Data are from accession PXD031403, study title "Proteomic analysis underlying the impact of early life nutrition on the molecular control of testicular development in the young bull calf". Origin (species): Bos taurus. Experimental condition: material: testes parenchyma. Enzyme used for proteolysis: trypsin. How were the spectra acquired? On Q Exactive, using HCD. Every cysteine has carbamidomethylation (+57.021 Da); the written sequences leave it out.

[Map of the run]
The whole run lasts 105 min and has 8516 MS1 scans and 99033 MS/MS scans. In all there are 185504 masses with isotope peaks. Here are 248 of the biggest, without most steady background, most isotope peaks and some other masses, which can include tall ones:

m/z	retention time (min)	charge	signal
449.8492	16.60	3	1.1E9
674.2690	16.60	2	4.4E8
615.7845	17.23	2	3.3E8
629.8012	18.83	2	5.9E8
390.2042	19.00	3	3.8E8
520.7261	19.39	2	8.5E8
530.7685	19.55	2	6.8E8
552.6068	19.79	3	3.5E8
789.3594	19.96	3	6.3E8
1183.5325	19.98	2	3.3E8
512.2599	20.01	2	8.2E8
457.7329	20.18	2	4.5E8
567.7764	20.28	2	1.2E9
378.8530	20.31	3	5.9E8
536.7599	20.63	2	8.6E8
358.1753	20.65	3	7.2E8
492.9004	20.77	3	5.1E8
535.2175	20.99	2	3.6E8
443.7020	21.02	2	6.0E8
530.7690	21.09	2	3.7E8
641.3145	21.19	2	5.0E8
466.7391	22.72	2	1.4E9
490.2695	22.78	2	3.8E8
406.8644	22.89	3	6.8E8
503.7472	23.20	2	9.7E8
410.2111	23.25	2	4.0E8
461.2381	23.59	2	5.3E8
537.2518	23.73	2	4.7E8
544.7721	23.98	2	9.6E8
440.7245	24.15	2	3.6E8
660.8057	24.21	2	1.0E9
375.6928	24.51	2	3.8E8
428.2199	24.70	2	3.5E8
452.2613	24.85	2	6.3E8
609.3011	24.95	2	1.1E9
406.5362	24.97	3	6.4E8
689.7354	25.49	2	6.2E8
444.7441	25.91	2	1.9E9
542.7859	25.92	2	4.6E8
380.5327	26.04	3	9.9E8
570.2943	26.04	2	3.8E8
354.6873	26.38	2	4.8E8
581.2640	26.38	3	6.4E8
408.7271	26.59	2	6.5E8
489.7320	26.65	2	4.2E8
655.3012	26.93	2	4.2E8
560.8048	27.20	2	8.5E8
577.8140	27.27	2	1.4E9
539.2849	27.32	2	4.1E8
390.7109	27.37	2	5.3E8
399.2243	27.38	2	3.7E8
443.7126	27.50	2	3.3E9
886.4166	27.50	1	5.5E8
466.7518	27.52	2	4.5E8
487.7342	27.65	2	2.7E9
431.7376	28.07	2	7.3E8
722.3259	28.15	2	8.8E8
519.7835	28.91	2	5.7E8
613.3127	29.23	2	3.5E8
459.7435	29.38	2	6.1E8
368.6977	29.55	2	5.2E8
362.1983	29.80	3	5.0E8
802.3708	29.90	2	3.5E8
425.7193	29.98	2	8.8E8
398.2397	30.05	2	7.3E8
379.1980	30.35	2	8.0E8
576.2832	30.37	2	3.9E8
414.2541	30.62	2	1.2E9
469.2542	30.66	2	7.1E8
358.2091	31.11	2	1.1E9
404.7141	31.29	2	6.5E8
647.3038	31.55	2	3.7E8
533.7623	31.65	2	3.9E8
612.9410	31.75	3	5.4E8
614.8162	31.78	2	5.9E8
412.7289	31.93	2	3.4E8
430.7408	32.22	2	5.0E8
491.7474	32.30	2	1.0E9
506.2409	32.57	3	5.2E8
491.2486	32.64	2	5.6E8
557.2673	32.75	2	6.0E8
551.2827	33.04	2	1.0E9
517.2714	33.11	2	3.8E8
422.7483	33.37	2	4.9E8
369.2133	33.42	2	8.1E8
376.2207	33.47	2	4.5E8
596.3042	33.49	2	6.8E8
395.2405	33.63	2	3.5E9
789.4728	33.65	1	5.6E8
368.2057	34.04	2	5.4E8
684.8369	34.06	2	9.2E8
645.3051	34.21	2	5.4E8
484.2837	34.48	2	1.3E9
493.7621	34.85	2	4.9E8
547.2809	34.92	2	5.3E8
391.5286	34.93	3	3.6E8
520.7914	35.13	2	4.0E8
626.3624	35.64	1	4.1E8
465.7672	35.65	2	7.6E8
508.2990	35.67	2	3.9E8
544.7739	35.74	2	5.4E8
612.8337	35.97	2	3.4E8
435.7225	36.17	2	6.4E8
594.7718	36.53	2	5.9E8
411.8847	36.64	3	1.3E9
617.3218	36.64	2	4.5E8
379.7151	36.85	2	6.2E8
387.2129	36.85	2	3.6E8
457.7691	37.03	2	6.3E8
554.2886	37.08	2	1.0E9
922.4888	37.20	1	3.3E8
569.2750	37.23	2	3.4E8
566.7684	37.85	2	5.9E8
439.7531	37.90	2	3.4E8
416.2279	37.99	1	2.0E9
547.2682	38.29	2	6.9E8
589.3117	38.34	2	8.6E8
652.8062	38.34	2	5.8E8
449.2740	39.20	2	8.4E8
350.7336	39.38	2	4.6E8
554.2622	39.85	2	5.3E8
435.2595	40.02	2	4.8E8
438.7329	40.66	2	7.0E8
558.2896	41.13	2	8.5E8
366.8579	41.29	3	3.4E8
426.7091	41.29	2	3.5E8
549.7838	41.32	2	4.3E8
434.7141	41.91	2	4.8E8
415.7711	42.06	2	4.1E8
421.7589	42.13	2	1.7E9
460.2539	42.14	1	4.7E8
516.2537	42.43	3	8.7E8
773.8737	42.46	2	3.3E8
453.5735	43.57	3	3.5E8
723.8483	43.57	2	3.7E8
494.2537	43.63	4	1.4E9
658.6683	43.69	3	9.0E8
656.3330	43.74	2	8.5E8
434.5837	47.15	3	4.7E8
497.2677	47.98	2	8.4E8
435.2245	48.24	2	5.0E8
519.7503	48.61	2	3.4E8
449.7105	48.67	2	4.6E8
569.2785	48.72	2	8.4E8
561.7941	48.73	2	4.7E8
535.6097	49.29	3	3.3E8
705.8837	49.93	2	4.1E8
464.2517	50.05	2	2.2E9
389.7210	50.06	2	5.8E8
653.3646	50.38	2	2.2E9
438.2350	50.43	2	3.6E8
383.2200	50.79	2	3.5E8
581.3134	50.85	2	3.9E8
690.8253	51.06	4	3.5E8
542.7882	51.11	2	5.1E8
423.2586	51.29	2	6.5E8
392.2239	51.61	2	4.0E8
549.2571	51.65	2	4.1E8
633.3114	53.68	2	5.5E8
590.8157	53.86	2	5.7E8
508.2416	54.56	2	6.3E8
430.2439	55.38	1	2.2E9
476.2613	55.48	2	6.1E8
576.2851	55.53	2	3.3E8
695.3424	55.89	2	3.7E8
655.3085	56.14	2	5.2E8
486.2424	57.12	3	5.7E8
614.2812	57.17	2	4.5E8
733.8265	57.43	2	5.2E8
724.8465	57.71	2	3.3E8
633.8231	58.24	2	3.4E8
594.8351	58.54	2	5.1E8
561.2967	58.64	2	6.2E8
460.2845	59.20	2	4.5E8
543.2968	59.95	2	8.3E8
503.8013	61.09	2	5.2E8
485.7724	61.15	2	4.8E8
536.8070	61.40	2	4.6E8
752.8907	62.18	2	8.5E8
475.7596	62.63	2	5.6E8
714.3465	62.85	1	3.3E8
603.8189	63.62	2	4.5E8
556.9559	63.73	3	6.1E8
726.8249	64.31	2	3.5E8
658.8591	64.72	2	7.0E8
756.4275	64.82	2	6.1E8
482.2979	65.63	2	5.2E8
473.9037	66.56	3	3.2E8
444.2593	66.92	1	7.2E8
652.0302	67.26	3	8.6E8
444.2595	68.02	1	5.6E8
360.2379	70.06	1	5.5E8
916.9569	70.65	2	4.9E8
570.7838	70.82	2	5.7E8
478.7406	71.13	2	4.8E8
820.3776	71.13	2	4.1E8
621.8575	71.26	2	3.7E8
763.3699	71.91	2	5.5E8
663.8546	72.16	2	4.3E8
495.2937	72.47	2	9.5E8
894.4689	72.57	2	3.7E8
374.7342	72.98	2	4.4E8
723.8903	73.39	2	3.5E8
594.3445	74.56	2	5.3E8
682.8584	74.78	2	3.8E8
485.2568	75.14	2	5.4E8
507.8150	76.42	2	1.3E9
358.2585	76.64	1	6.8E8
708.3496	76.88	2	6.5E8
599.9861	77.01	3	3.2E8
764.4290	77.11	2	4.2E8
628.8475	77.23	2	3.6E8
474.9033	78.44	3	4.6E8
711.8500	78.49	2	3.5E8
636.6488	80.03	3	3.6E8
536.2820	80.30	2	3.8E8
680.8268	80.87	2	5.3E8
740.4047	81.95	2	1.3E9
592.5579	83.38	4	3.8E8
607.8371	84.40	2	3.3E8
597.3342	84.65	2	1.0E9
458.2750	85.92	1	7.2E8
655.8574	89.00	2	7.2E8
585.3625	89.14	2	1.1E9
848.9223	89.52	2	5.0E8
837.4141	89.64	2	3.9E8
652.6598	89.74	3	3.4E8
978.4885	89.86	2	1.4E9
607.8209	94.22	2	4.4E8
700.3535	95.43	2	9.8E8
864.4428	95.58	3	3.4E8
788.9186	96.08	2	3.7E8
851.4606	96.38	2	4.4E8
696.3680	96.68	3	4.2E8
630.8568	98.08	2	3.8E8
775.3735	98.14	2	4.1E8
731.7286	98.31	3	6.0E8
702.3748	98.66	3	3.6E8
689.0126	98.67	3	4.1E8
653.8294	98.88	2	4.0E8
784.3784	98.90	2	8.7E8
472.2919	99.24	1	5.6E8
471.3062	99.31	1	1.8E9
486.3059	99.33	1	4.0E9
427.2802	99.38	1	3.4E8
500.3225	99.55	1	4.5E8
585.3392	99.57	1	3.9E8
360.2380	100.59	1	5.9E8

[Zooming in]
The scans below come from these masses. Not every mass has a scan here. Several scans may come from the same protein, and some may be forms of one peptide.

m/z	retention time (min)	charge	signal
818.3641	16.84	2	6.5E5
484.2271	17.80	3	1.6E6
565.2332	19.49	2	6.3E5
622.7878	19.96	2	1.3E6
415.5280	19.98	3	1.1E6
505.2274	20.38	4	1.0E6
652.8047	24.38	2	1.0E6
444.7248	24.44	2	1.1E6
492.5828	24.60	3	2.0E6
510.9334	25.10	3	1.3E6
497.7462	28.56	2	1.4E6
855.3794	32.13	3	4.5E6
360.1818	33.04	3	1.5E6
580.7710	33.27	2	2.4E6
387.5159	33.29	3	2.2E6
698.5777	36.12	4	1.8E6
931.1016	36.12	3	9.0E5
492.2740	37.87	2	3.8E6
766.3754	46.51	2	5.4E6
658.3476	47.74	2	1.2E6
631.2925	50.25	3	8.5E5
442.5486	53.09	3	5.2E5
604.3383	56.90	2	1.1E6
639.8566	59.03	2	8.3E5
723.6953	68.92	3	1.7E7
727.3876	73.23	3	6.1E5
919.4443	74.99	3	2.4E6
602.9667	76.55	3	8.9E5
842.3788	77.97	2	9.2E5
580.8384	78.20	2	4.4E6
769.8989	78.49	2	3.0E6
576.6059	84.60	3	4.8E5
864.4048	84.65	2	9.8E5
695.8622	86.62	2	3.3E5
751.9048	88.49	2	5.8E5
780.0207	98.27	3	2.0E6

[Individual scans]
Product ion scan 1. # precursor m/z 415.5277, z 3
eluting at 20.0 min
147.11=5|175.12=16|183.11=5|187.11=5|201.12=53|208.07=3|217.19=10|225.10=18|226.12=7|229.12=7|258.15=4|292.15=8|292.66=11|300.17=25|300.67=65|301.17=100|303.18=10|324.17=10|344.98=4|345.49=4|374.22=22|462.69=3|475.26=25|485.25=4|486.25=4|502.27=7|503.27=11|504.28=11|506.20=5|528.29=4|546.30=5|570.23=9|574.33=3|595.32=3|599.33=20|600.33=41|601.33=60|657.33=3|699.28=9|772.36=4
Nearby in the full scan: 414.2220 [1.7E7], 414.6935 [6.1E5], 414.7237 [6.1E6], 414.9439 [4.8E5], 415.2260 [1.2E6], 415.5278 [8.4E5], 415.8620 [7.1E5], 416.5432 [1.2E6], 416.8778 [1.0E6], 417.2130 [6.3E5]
Peaks accounted for:
  175.12 y1
  225.10 b2
  303.18 y2
  324.17 b3
  374.22 y3
  462.69 b9-H2O^2
  475.26 y4
  528.29 y5-H2O
  546.30 y5
  570.23 b5
  657.33 y6-H2O
  699.28 b6
  772.36 y7-H2O
Top hit: SHVMDEATAQR (99%)
From: Plectin (PLEC, A0A3Q1MRS3)

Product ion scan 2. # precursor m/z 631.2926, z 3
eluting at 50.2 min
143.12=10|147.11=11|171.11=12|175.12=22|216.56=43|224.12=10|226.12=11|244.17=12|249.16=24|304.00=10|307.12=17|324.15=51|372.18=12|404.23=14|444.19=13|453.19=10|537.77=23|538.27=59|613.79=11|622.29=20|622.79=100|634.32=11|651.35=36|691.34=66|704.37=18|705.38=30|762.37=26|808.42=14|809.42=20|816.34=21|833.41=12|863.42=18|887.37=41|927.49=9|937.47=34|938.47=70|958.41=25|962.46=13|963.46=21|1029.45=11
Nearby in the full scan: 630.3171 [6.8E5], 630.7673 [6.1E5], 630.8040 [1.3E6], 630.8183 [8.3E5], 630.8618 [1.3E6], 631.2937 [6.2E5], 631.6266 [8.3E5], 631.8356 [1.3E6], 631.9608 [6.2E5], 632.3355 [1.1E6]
Peaks accounted for:
  175.12 y1
  404.23 y4
  444.19 b8^2
  634.32 y6
  691.34 y7
  762.37 y8
  816.34 b7
  863.42 y9
  887.37 b8
  958.41 b9
  1029.45 b10
Top hit: [Acetyl]-MEHGVGYAAATAGTEGATR (99%)
From: MAP7 domain containing 2 (MAP7D2, A0AAA9SFZ5)

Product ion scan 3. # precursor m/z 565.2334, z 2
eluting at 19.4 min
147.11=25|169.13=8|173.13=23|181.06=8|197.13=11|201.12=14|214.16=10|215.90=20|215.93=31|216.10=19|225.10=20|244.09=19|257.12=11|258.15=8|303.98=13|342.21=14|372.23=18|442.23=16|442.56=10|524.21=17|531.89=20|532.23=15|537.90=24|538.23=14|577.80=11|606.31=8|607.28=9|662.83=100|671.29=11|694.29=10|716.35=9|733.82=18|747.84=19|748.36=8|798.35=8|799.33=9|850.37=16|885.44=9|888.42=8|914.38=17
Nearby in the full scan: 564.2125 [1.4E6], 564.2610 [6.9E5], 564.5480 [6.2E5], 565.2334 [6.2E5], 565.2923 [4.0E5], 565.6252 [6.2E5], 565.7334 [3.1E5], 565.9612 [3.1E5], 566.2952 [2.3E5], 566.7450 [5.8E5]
Peaks accounted for:
  216.10 b2
  524.21 y4
  607.28 y5-CH4SO
  671.29 y5
  799.33 y6
  850.37 y7-CH4SO
  914.38 y7
Top hit: SQDQFSDM[Oxidation]R (90%)
From: LIM domain 7 (LMO7, A0A3Q1M7E1)

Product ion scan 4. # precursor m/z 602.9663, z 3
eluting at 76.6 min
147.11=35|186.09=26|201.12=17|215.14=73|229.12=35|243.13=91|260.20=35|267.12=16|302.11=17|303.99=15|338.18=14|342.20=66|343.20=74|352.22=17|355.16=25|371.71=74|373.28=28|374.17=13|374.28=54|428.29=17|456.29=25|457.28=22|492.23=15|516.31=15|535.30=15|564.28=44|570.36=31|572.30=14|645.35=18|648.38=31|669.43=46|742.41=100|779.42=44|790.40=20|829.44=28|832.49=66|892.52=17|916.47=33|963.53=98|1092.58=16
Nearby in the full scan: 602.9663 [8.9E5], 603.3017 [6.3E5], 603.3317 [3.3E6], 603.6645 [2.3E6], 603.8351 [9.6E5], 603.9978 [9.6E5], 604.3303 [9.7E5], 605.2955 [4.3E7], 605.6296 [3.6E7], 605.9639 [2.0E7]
Peaks accounted for:
  338.18 y2
  492.23 b8^2
  564.28 y4
Top hit: M[Oxidation]QLTHQLDLFPEYR (60%)
From: TP53RK binding protein (TPRKB, A0ABI0NLU8), if the peptide is right

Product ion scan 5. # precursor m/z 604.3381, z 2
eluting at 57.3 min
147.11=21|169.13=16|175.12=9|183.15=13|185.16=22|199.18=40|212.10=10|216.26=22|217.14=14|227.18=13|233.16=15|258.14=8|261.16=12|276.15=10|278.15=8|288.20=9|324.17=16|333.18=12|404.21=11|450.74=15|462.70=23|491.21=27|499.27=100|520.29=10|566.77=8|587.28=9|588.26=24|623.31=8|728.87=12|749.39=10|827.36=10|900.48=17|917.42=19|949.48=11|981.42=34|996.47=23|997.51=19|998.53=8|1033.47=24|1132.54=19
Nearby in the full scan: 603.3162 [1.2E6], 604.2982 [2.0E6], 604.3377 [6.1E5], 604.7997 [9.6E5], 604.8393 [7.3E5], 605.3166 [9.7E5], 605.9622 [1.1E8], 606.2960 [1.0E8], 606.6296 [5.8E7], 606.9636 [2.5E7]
Peaks accounted for:
  175.12 y1
  183.15 a2
  258.14 internal ASV
  288.20 y2
  450.74 y8^2
  499.27 y9^2
  900.48 y8
Top hit: PIPPASVEELR (70%)
From: Translocase of outer mitochondrial membrane 34 (TOMM34, A0ABI0NLH2), if the peptide is right

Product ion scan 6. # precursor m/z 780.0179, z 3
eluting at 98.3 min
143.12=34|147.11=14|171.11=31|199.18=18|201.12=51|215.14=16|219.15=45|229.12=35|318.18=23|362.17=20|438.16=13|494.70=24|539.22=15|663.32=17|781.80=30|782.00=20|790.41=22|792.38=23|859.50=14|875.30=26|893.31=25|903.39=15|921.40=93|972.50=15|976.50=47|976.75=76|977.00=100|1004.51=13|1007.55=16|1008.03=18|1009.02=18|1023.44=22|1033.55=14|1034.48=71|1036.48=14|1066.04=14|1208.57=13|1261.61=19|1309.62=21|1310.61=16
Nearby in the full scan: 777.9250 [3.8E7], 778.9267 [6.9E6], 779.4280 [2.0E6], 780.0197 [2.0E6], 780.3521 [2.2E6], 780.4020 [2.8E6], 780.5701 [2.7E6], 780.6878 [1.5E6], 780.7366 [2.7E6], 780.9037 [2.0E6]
Peaks accounted for:
  147.11 y1
  875.30 b8-H2O
  903.39 y8-H2O
  921.40 y8
  1034.48 y9
  1261.61 y11
Top hit: M[Oxidation]AEDEAETIANLIEECGGLEK (90%)
From: Importin subunit alpha (KPNA4, A0AAA9SI49)

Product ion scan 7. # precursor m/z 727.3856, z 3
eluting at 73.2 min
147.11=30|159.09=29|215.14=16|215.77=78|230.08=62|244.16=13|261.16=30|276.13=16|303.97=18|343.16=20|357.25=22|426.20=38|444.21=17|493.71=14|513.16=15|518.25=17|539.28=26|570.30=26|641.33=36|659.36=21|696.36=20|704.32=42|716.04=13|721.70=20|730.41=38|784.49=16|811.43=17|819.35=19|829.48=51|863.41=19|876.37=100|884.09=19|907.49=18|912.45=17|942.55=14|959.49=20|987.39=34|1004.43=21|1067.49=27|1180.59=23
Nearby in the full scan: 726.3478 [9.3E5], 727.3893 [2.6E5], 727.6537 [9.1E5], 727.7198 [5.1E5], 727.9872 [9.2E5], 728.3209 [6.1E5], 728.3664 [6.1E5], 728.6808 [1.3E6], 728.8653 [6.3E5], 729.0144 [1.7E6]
Peaks accounted for:
  147.11 y1
  357.25 y3
  659.36 y12-NH3^2
  721.70 parent-NH3^3
  907.49 y8
  912.45 b16^2
  959.49 b8
Top hit: [Gln->pyro-Glu]-QINQEHLISQVEGHQVPLK (60%)
From: TP53RK binding protein (TPRKB, A0ABI0NLU8), if the peptide is right
Looks chimeric with: DNLTLWTSDMQGDGEEQNK, 3+, precursor 727.65. Ions: b2 230.08, y2 261.16, b3 343.16, b4 444.21, y4 518.25, y6 704.32, y7 819.35, y8 876.37, y9 1004.43

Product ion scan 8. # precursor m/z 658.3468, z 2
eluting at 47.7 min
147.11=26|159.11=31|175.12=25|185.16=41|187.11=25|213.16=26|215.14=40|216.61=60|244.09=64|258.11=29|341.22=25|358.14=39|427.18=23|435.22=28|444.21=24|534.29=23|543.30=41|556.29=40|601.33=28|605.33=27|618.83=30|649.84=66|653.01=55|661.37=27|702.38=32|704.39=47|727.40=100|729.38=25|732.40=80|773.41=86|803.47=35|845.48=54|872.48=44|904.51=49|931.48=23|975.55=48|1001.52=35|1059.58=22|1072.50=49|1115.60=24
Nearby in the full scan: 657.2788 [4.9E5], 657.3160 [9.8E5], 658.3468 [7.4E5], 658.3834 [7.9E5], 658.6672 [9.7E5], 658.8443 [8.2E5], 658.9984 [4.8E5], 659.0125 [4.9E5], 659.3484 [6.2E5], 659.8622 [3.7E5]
Peaks accounted for:
  159.11 a2
  175.12 y1
  187.11 b2
  427.18 b4-NH3
  444.21 b4
  556.29 y10-H2O^2
  649.84 parent-NH3^2
  702.38 y6
  773.41 y7
  872.48 y8
  1001.52 y9
Top hit: SVQEVAEVEAVR (99%)
From: Plectin (PLEC, A0A3Q1MRS3)
Looks chimeric with: VLQATVVAVGSGSK, 2+, precursor 658.38. Ions: y1 147.11, b2 213.16, b3 341.22, y5 435.22, y6 534.29, y7 605.33, y8 704.39, y10 904.51, y11 975.55

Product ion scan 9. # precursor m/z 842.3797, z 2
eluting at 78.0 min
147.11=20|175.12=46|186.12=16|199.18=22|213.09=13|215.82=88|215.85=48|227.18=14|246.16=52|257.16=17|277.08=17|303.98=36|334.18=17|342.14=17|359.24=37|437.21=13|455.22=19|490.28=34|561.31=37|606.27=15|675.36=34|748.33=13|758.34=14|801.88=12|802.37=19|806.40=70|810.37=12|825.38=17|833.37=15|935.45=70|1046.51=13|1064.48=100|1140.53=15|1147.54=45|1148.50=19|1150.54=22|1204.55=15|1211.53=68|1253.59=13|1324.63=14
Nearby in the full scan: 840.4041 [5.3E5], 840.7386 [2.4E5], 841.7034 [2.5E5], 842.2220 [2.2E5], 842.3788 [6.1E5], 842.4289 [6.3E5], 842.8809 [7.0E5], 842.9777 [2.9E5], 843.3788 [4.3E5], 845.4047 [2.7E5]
Peaks accounted for:
  175.12 y1
  246.16 y2
  277.08 internal M[Oxidation]E
  342.14 b5-H2O
  359.24 y3
  455.22 b6-H2O
  490.28 y4
  561.31 y5
  606.27 y10^2
  675.36 y6
  748.33 y14^2
  806.40 y7
  833.37 parent-H2O^2
  935.45 y8
  1064.48 y9
  1211.53 y10
  1324.63 y11
Top hit: STGGGLM[Oxidation]EEMNAMLAR (99%)
From: Vasodilator-stimulated phosphoprotein (VASP, Q2TA49)

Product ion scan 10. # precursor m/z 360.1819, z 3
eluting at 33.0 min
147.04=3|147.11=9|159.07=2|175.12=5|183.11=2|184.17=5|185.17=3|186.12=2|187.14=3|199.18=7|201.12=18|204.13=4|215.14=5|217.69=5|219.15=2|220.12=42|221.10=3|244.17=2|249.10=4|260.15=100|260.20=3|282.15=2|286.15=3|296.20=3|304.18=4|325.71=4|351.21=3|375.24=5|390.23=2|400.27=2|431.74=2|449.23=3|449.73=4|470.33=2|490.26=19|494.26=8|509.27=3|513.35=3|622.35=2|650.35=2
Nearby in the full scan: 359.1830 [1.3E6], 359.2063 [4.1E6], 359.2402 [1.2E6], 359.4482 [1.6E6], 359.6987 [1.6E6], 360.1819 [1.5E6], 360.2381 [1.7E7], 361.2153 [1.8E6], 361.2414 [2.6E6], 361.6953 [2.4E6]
Peaks accounted for:
  147.11 y1
  186.12 y2-H2O
  204.13 y2
  351.21 y3
  449.23 y8-H2O^2
  449.73 y8-NH3^2
  650.35 y6
Top hit: YQHGLEFGK (60%)
From: N-alpha-acetyltransferase 25, NatB auxiliary subunit (NAA25, E1BDV7), if the peptide is right

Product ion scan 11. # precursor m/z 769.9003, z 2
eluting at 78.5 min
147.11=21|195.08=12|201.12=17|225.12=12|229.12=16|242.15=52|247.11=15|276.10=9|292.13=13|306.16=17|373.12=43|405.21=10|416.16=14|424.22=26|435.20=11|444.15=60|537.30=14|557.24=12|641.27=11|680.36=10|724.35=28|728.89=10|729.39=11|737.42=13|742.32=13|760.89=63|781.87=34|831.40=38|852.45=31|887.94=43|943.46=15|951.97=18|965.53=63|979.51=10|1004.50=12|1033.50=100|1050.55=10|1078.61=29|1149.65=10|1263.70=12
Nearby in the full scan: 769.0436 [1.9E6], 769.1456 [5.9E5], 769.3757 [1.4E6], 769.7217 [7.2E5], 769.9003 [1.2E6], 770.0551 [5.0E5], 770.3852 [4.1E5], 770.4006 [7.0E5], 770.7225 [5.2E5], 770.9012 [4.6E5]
Peaks accounted for:
  147.11 y1
  201.12 internal TV
  229.12 internal ID
  276.10 b2
  373.12 b3-NH3
  424.22 y3
  444.15 b4-NH3
  537.30 y4
  557.24 b5-NH3
  737.42 y6
  760.89 parent-H2O^2
  852.45 y7
  965.53 y8
  1078.61 y9
  1149.65 y10
  1263.70 y11
Top hit: QM[Oxidation]NAIIDTVINYK (99%)
From: SWI/SNF related, matrix associated, actin dependent regulator of chromatin, subfamily a, member 2 (SMARCA2, A0A3Q1LRS4)

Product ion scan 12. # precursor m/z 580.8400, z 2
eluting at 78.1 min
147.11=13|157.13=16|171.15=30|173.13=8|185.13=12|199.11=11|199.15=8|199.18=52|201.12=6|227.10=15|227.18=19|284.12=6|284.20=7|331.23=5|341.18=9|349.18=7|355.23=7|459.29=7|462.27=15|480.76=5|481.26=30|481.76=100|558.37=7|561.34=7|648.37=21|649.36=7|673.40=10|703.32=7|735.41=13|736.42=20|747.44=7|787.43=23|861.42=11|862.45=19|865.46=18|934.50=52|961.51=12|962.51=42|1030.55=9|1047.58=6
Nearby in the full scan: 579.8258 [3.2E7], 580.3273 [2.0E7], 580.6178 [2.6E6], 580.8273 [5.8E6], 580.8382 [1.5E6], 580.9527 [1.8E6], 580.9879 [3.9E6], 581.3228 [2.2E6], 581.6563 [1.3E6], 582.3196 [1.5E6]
Peaks accounted for:
  147.11 y1
  199.18 a2
  227.18 b2
  331.23 y3
  459.29 y4
  558.37 y5
  787.43 y7
  934.50 y8
  1030.55 y9-NH3
  1047.58 y9
Top hit: LLFNDVQALK (99%)
From: Plectin (PLEC, A0A3Q1MRS3)
Looks chimeric with: AIVAIENPADVSVISSR, 3+, precursor 580.99. Ions: b2 185.13, b3 284.20, y3 349.18, b4 355.23, y4 462.27, y5 561.34, y6 648.37, y7 747.44

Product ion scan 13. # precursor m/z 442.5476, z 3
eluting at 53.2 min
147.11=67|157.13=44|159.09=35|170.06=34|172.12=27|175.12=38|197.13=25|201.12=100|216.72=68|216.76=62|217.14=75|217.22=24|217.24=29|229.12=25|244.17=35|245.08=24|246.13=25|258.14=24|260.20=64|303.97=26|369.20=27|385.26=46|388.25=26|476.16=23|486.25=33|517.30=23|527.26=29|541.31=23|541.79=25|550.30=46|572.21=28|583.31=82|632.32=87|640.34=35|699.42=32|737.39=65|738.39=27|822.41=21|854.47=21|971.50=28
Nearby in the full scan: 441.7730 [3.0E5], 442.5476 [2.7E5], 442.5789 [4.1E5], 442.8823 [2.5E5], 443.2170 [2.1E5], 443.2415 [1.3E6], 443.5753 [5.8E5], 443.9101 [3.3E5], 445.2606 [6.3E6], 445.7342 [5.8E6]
Peaks accounted for:
  147.11 y1
  159.09 imm. W
  369.20 y6^2
  476.16 b3
  527.26 y4
  640.34 y5
  737.39 y6
Top hit: WECLPLENHK (99%)
From: Translocase of outer mitochondrial membrane 34 (TOMM34, A0ABI0NLH2)
Looks chimeric with: DLKPELDELQK, 3+, precursor 443.24. Ions: b2 229.12, y3 388.25, y4 517.30, b5 583.31, y5 632.32, y8 971.50

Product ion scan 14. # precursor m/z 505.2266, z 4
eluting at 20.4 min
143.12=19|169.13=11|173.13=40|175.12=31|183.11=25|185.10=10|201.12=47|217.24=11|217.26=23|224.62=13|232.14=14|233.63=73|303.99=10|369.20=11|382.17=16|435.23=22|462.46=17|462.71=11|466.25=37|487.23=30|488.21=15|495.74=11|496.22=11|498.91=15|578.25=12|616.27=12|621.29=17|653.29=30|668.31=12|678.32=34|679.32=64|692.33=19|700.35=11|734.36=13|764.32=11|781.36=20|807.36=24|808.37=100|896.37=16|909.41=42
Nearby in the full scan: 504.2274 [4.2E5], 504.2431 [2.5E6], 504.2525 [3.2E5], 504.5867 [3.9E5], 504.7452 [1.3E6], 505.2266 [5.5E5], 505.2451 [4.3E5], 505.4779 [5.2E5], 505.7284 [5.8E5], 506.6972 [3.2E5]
Peaks accounted for:
  175.12 y1
  185.10 y3^2
  232.14 y2
  233.63 y4^2
  369.20 y3
  462.46 y17^4
  462.71 y8-NH3^2
  466.25 y4
  616.27 y17^3
  668.31 y6
Top hit: GGGPQAQSHGEACLSDPHGR (90%)
From: RNA methyltransferase (MEPCE, A0A3S5ZP65)
Looks chimeric with: VTEGGEPYR, 2+, precursor 504.24. Ions: b2 201.12, y3 435.23, y5 621.29, y6 678.32, y7 807.36

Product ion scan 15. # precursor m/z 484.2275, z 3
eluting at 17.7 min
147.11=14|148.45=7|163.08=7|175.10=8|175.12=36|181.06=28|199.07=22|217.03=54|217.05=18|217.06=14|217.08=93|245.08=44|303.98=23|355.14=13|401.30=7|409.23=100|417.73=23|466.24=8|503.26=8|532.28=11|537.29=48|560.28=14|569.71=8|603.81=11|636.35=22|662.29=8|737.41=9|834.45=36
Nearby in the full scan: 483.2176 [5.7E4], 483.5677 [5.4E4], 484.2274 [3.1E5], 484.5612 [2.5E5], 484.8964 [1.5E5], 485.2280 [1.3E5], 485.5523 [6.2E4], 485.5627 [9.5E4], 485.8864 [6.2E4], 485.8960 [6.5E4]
Peaks accounted for:
  175.12 y1
  217.08 a2
  245.08 b2
  409.23 y3
  417.73 y7^2
  466.24 y9-NH3^2
  503.26 y10^2
  537.29 y4
  560.28 y12^2
  603.81 y13^2
  636.35 y5
  737.41 y6
  834.45 y7
Top hit: DESGGGGGPTVQPHR (99%)
From: RNA methyltransferase (MEPCE, A0A3S5ZP65)

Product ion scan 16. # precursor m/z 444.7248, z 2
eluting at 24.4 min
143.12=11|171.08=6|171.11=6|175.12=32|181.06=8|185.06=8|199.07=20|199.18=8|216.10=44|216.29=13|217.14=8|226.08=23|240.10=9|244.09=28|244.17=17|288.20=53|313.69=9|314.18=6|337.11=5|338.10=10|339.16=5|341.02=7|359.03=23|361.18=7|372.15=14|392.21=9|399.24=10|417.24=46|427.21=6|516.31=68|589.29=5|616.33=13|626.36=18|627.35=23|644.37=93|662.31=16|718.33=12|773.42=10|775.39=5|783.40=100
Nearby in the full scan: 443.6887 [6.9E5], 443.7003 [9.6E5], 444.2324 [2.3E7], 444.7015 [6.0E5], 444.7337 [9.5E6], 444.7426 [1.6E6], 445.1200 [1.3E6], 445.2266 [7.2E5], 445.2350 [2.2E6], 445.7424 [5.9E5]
Peaks accounted for:
  175.12 y1
  288.20 y2
  313.69 y5-H2O^2
  399.24 y3-H2O
  417.24 y3
  626.36 y5-H2O
  627.35 y5-NH3
  644.37 y5
  773.42 y6
Top hit: DEVQELR (80%)

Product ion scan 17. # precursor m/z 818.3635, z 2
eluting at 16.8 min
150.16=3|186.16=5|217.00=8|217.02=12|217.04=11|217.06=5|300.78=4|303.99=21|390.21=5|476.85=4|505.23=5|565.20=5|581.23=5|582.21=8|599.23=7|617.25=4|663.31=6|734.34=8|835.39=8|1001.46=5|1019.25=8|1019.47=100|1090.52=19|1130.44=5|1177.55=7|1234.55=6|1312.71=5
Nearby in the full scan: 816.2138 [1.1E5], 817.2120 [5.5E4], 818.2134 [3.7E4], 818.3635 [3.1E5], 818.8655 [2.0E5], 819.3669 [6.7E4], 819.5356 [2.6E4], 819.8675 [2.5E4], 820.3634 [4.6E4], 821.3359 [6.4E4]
Peaks accounted for:
  390.21 y3
  505.23 y4
  599.23 b7-H2O
  617.25 b7
  663.31 y6
  734.34 y7
  835.39 y8
  1001.46 y10-H2O
  1019.47 y10
  1090.52 y11
  1177.55 y12
  1234.55 y13
Top hit: SAENGSAPSTASADQSR (99%)
From: E3 ubiquitin-protein ligase RNF126 (RNF126, Q0II22)

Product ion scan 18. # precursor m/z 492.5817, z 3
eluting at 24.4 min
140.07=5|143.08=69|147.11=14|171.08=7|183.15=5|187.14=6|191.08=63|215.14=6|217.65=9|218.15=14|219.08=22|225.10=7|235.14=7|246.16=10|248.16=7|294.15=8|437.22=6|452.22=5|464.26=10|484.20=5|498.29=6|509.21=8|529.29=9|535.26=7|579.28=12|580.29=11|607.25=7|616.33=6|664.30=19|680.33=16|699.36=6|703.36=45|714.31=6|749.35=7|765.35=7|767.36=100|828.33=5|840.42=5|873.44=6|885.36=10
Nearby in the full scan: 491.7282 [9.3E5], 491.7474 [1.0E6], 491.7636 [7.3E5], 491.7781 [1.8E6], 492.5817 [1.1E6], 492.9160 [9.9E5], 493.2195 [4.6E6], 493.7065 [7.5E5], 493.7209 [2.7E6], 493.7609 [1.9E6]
Peaks accounted for:
  147.11 y1
  218.15 y2
  437.22 y8^2
  529.29 y10^2
  873.44 y8
Top hit: ETSTALTAPRDDAK (90%)
From: Plectin (PLEC, A0A3Q1MRS3)
Looks chimeric with: SMSTDGLM[Oxidation]K, 2+, precursor 493.22. Ions: b2 219.08, y2 294.15, y4 464.26, y5 579.28, y6 680.33, y7 767.36

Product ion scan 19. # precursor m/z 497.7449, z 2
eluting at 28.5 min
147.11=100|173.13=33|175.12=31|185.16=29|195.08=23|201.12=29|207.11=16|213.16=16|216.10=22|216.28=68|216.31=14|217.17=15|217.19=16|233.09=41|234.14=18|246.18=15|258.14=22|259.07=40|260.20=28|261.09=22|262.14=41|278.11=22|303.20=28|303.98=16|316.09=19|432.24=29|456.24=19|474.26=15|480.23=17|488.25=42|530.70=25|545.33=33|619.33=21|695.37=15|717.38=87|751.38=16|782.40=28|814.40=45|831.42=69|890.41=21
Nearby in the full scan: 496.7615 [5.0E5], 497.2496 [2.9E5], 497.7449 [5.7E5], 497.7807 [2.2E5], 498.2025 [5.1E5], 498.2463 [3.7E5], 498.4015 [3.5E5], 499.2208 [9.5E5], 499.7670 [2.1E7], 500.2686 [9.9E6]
Peaks accounted for:
  147.11 y1
  246.18 y2
  261.09 b2-NH3
  278.11 b2
  303.20 y3
  432.24 y4
  545.33 y5
  717.38 y7
  814.40 y8-NH3
  831.42 y8
Top hit: YNGDIEGVK (99%)
From: LIM domain 7 (LMO7, A0A3Q1M7E1)

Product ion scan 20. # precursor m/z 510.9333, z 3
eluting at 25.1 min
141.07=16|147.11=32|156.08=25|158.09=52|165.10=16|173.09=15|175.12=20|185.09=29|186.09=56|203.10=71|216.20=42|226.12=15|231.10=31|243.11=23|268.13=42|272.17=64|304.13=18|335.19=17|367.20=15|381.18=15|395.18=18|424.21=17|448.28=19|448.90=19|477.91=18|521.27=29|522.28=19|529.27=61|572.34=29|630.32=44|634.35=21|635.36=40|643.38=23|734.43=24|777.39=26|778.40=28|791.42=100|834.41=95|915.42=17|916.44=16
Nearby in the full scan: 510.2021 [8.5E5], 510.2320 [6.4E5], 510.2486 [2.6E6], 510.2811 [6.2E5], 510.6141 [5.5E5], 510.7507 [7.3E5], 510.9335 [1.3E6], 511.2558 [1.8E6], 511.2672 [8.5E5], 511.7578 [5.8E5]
Peaks accounted for:
  147.11 y1
  395.18 b7^2
  448.90 y13^3
  477.91 y14^3
  572.34 y6
  643.38 y7
Top hit: VSHACPHVAPAGSLK (90%)
From: MAP7 domain containing 2 (MAP7D2, A0AAA9SFZ5)
Looks chimeric with: NAGFTPQER, 2+, precursor 510.25. Ions: y1 175.12, b2 186.09, b3 243.11, y4 529.27, y5 630.32, y6 777.39, y7 834.41

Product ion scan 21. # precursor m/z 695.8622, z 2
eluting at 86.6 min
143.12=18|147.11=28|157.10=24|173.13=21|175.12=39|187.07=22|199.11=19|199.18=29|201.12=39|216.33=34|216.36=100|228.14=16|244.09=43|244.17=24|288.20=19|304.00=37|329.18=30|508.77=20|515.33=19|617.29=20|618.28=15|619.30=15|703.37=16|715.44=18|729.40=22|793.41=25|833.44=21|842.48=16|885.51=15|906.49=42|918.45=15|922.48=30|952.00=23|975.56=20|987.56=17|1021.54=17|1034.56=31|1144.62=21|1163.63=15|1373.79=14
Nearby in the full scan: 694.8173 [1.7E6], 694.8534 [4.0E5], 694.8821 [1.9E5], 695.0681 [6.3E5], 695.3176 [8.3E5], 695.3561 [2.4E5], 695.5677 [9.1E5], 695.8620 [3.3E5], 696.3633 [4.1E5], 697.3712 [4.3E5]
Peaks accounted for:
  175.12 y1
  187.07 b2
  244.09 b3
  288.20 y2
  793.41 y6
  906.49 y7
  1034.56 y8
Top hit: GEGLQLM[Oxidation]NLMLR (70%); alternatively GEGLQLMNLM[Oxidation]LR (30%)
From: Beta-catenin-like protein 1 (CTNNBL1, O62703)

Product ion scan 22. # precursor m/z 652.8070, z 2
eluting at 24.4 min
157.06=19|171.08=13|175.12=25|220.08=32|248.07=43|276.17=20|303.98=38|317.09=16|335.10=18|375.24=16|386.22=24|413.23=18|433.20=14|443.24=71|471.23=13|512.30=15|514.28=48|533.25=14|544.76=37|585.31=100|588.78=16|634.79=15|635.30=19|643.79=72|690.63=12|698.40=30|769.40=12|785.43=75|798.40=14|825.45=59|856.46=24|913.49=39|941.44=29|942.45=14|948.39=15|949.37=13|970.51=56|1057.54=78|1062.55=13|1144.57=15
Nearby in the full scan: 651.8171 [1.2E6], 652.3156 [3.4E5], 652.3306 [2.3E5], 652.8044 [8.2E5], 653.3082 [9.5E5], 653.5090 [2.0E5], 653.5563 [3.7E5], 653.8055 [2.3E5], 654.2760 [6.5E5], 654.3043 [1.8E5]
Peaks accounted for:
  175.12 y1
  220.08 a2
  248.07 b2
  317.09 b3-H2O
  335.10 b3
  386.22 y4
  443.24 y5
  514.28 y6
  585.31 y7
  643.79 parent-H2O^2
  698.40 y8
  785.43 y9
  856.46 y10
  913.49 y11
  970.51 y12
  1057.54 y13
  1144.57 y14
Top hit: CSSGGASLAAGPGGR (99%)
From: MAP7 domain containing 2 (MAP7D2, A0AAA9SFZ5)

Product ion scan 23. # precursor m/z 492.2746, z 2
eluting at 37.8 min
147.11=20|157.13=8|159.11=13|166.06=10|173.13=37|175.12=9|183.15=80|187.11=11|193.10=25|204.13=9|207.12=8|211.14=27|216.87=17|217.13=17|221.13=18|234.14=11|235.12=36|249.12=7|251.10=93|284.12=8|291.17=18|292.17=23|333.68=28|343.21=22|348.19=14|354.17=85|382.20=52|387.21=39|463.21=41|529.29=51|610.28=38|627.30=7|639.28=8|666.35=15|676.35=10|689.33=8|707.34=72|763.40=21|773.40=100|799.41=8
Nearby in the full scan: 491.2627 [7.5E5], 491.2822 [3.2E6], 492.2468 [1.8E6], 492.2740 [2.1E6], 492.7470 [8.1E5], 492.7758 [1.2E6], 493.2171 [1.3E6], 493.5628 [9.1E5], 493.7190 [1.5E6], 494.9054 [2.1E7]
Peaks accounted for:
  147.11 y1
  157.13 a2
  799.41 y6
Top hit: ALCHLELK (50%); alternatively PLPGETLEK (5%)
From: Translocase of outer mitochondrial membrane 34 (TOMM34, A0ABI0NLH2), if the peptide is right
Looks chimeric with: GYPHWPAR, 2+, precursor 492.25. Ions: y1 175.12, y3 343.21, y4 529.29, y5 666.35, y6 763.40

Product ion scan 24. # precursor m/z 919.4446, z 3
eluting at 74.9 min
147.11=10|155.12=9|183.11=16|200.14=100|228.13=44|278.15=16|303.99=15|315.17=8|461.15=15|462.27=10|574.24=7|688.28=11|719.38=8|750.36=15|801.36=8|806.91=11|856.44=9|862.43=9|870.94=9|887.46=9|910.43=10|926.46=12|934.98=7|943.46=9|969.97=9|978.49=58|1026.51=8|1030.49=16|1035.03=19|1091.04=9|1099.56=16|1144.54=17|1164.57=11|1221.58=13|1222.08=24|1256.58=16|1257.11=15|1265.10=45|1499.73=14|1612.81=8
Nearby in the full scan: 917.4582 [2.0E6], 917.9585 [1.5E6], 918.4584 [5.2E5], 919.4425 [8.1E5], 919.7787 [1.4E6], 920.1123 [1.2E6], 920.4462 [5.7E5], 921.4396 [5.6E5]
Peaks accounted for:
  147.11 y1
  200.14 a2
  228.13 b2
  278.15 y2
  315.17 b3
  461.15 internal SDEE
  462.27 y4
  688.28 b6
  719.38 y6
  750.36 y13^2
  801.36 b7
  806.91 y14^2
  856.44 y7
  862.43 y15-NH3^2
  870.94 y15^2
  934.98 y16^2
  943.46 y8
  969.97 y17-NH3^2
  978.49 y17^2
  1026.51 y18-NH3^2
  1030.49 y9
  1035.03 y18^2
  1091.04 y19-NH3^2
  1099.56 y19^2
  1144.54 y10
  1221.58 y21^2
  1222.08 y21^2 iso1
  1256.58 y22-NH3^2
  1265.10 y22^2
  1499.73 y13
Top hit: NLSDEEISQQLNQLNSSHQEAIMK (99%)
From: COMM domain containing 8 (COMMD8, A0AAA9S8U8)

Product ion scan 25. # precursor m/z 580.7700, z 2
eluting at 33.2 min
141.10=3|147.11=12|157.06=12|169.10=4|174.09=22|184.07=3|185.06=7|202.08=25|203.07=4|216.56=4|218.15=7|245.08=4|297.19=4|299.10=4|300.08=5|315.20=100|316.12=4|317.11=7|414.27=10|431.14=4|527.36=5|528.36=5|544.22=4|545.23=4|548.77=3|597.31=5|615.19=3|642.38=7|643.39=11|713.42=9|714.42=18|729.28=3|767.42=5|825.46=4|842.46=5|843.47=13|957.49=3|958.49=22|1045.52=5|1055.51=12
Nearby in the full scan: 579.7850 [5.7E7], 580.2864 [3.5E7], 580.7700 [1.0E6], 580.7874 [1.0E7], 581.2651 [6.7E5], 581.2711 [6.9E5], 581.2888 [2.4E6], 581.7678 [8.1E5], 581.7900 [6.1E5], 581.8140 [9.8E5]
Peaks accounted for:
  203.07 a2
  597.31 y5
  767.42 y7
  1045.52 y9
Top hit: DDYGLGEHVR (90%)
From: E3 ubiquitin-protein ligase RNF126 (RNF126, Q0II22)
Looks chimeric with: NSDEADLVPAK, 2+, precursor 579.79. Ions: y1 147.11, b2 202.08, y2 218.15, y3 315.20, b3 317.11, y4 414.27, y5 527.36, y6 642.38, y7 713.42, y8 842.46, y9 957.49

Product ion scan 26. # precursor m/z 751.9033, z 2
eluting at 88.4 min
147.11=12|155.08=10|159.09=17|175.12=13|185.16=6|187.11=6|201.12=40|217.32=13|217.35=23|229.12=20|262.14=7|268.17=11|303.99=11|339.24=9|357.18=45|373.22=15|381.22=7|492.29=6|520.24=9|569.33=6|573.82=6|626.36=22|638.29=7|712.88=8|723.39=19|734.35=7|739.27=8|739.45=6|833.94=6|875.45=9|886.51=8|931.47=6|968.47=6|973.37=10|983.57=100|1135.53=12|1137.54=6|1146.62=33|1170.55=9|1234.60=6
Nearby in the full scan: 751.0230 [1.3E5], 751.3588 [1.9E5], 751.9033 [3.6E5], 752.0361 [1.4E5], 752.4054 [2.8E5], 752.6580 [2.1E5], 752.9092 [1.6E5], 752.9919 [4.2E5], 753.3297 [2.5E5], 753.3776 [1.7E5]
Peaks accounted for:
  155.08 internal GP
  175.12 y1
  201.12 a2
  229.12 b2
  268.17 internal LGP
  357.18 b3
  373.22 y3
  492.29 y9^2
  520.24 b4
  569.33 y5
  573.82 y10^2
  626.36 y6
  739.45 y7
  886.51 y8
  983.57 y9
  1146.62 y10
Top hit: DIQYPFLGPVPTR (99%)
From: N-alpha-acetyltransferase 25, NatB auxiliary subunit (NAA25, E1BDV7)

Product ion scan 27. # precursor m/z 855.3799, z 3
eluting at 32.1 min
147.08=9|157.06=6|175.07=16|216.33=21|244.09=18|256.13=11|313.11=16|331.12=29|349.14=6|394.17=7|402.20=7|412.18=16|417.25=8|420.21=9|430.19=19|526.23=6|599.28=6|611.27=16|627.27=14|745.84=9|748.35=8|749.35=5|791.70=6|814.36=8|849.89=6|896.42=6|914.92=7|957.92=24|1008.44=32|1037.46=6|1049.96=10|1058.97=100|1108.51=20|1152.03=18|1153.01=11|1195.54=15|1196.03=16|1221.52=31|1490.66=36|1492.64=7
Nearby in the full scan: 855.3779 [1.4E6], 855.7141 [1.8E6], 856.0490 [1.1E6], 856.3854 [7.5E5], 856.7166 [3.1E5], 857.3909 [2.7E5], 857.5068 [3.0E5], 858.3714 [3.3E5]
Peaks accounted for:
  147.08 a2
  157.06 b2-H2O
  175.07 b2
  244.09 b3-H2O
  331.12 b4-H2O
  349.14 b4
  417.25 y3
  430.19 b5-H2O
  611.27 y11^2
  745.84 y14^2
  748.35 y6
  814.36 y15^2
  849.89 y16^2
  957.92 y18^2
  1008.44 y19^2
  1049.96 y20-H2O^2
  1058.97 y20^2
  1108.51 y21^2
  1152.03 y22^2
  1195.54 y23^2
  1221.52 y11
  1490.66 y14
Top hit: SSSSVTTSEAHPATPSSSDESDLER (99%)
From: Vasodilator-stimulated phosphoprotein (VASP, Q2TA49)

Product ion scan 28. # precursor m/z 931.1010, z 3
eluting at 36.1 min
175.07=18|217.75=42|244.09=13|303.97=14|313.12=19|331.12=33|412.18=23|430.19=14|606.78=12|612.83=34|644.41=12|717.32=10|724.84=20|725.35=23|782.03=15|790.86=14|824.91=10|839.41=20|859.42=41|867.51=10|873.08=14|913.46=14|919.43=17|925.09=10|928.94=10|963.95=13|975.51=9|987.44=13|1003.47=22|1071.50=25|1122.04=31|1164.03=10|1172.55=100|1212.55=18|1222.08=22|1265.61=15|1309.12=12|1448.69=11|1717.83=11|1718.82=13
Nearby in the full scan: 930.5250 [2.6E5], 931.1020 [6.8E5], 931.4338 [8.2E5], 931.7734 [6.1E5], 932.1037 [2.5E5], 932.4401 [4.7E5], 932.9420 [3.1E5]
Relative to scan 27, the neutral mass is about 227.16 Da heavier. Shared peaks include that scan's b2. Moved by the same mass, divided by the ion's charge: that scan's y3 to 644.41 (y5 here), y6 to 975.51 (y8 here), y11 to 1448.69 (y13 here), y11^2 to 724.84 (y13^2 here), y14 to 1717.83 (y16 here).
Peaks accounted for:
  175.07 b2
  244.09 b3-H2O
  331.12 b4-H2O
  430.19 b5-H2O
  644.41 y5
  724.84 y13^2
  725.35 y13^2 iso1
  859.42 y16^2
  873.08 y25^3
  919.43 y17-NH3^2
  925.09 parent-H2O^3
  975.51 y8
  1071.50 y20^2
  1122.04 y21^2
  1164.03 y22-NH3^2
  1172.55 y22^2
  1222.08 y23^2
  1265.61 y24^2
  1309.12 y25^2
  1448.69 y13
  1717.83 y16
  1718.82 y16 iso1
Top hit: SSSSVTTSEAHPATPSSSDESDLERVK (90%)
From: Vasodilator-stimulated phosphoprotein (VASP, Q2TA49)

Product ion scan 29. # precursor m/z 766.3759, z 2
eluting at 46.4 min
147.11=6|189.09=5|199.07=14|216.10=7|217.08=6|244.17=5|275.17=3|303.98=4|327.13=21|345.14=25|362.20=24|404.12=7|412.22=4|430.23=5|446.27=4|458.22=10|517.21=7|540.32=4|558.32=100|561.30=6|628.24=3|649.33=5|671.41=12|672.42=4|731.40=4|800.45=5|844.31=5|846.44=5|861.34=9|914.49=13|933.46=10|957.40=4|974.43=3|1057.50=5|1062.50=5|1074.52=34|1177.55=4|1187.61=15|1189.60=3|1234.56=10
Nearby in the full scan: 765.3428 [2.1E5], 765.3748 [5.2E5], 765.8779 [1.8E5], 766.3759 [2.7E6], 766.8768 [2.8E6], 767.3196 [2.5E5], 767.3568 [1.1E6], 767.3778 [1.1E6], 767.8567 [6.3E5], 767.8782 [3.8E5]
Peaks accounted for:
  147.11 y1
  189.09 a2
  199.07 b2-H2O
  216.10 internal SQ
  217.08 b2
  275.17 y2
  327.13 b3-H2O
  345.14 b3
  362.20 y3
  404.12 internal CNE
  412.22 internal PVSQ
  430.23 a4
  458.22 b4
  517.21 internal ICNE
  540.32 y5-H2O
  558.32 y5
  649.33 y11-H2O^2
  671.41 y6
  800.45 y7
  844.31 b7-NH3
  861.34 b7
  914.49 y8
  957.40 b8-NH3
  974.43 b8
  1057.50 y9-NH3
  1074.52 y9
  1187.61 y10
Top hit: DTQICNEIPVSQK (99%)
From: Rho GTPase-activating protein 36 (ARHGAP36, A0AAA9S7R9)

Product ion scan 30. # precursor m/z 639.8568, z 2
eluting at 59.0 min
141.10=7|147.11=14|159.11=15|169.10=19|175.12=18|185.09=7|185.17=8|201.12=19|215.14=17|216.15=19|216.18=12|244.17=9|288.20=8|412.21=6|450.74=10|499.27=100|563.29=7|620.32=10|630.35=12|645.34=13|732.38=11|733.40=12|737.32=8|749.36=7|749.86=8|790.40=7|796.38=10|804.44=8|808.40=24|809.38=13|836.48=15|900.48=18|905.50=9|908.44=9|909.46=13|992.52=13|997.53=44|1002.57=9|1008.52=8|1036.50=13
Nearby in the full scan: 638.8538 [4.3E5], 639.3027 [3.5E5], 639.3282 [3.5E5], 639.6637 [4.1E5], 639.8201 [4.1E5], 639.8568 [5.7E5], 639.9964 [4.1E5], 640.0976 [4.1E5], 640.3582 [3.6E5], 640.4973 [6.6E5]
Peaks accounted for:
  141.10 a2
  169.10 b2
  175.12 y1
  288.20 y2
  450.74 y8^2
  499.27 y9^2
  732.38 y6
  900.48 y8
  997.53 y9
Top hit: APIPPASVEELR (99%)
From: Translocase of outer mitochondrial membrane 34 (TOMM34, A0ABI0NLH2)

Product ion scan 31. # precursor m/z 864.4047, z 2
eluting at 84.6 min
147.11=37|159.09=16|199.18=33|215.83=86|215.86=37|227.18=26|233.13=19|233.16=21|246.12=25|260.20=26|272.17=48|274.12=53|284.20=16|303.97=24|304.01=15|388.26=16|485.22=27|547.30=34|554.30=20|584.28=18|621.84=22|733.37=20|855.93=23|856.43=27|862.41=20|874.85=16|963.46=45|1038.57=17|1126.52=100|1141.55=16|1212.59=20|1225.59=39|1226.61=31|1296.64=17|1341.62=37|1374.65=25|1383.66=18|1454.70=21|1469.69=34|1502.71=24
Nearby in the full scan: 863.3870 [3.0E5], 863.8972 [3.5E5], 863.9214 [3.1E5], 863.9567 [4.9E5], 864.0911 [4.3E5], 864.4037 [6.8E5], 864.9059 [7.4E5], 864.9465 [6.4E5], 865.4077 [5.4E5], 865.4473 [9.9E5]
Peaks accounted for:
  159.09 imm. W
  246.12 a2
  272.17 y2
  274.12 b2
  485.22 b5-H2O
  547.30 y5
  584.28 b6-H2O
  733.37 y7
  862.41 y8
  963.46 y9
  1126.52 y10
  1225.59 y11
  1296.64 y12
  1383.66 y13
  1454.70 y14
Top hit: SWASAVYTEADGAFPR (99%)
From: LIM domain 7 (LMO7, A0A3Q1M7E1)

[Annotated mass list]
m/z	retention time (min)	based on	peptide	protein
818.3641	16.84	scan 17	SAENGSAPSTASADQSR	RNF126
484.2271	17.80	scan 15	DESGGGGGPTVQPHR	MEPCE
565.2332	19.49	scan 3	SQDQFSDM[Oxidation]R	LMO7
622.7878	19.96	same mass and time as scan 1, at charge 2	SHVMDEATAQR	PLEC
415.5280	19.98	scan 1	SHVMDEATAQR	PLEC
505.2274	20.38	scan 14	GGGPQAQSHGEACLSDPHGR	MEPCE
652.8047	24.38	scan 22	CSSGGASLAAGPGGR	MAP7D2
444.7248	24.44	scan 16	DEVQELR (uncertain)	-
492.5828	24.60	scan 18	ETSTALTAPRDDAK	PLEC
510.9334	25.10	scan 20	VSHACPHVAPAGSLK	MAP7D2
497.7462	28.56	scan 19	YNGDIEGVK	LMO7
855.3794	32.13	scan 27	SSSSVTTSEAHPATPSSSDESDLER	VASP
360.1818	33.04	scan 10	YQHGLEFGK (uncertain)	NAA25, if the peptide is right
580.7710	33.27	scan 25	DDYGLGEHVR	RNF126
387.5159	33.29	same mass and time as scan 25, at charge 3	DDYGLGEHVR	RNF126
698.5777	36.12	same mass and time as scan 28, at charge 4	SSSSVTTSEAHPATPSSSDESDLERVK	VASP
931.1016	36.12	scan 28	SSSSVTTSEAHPATPSSSDESDLERVK	VASP
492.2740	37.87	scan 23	ALCHLELK (only a guess)	TOMM34, if the peptide is right
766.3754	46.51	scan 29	DTQICNEIPVSQK	ARHGAP36
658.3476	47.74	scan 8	SVQEVAEVEAVR	PLEC
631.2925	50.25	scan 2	[Acetyl]-MEHGVGYAAATAGTEGATR	MAP7D2
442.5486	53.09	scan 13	WECLPLENHK	TOMM34
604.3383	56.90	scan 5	PIPPASVEELR (uncertain)	TOMM34, if the peptide is right
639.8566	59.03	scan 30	APIPPASVEELR	TOMM34
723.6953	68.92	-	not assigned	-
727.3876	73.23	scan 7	[Gln->pyro-Glu]-QINQEHLISQVEGHQVPLK (uncertain)	TPRKB, if the peptide is right
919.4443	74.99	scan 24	NLSDEEISQQLNQLNSSHQEAIMK	COMMD8
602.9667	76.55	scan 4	M[Oxidation]QLTHQLDLFPEYR (uncertain)	TPRKB, if the peptide is right
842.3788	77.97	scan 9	STGGGLM[Oxidation]EEMNAMLAR	VASP
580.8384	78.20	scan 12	LLFNDVQALK	PLEC
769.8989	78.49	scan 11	QM[Oxidation]NAIIDTVINYK	SMARCA2
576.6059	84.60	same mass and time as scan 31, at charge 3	SWASAVYTEADGAFPR	LMO7
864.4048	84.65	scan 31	SWASAVYTEADGAFPR	LMO7
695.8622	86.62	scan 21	GEGLQLM[Oxidation]NLMLR (site uncertain)	CTNNBL1
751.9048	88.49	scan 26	DIQYPFLGPVPTR	NAA25
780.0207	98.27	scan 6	M[Oxidation]AEDEAETIANLIEECGGLEK	KPNA4

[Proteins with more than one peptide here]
- Scans 1, 8, 12 and 18: 4 peptides of Plectin (PLEC, A0A3Q1MRS3). These scans cover residues 605-614, 3171-3182, 3331-3344 and 4065-4075 of its 4712 residues.
- Scans 2, 20 and 22: 3 peptides of MAP7 domain containing 2 (MAP7D2, A0AAA9SFZ5). These scans cover residues 1-19, 147-161 and 241-255 of its 765 residues.
- Scans 3, 19 and 31: 3 peptides of LIM domain 7 (LMO7, A0A3Q1M7E1). These scans cover residues 287-302, 1028-1036 and 1123-1131 of its 1781 residues.
- Scans 9, 27 and 28: 3 peptides of Vasodilator-stimulated phosphoprotein (VASP, Q2TA49). These scans cover residues 261-276 and 325-351 of its 383 residues.
- Scans 13 and 30: 2 peptides of Translocase of outer mitochondrial membrane 34 (TOMM34, A0ABI0NLH2). These scans cover residues 2-13 and 158-167 of its 324 residues. Scans 5 and 23 may belong here too.
- Scans 14 and 15: 2 peptides of RNA methyltransferase (MEPCE, A0A3S5ZP65). These scans cover residues 22-36 and 87-106 of its 687 residues.
- Scans 17 and 25: 2 peptides of E3 ubiquitin-protein ligase RNF126 (RNF126, Q0II22). These scans cover residues 46-62 and 237-246 of its 313 residues.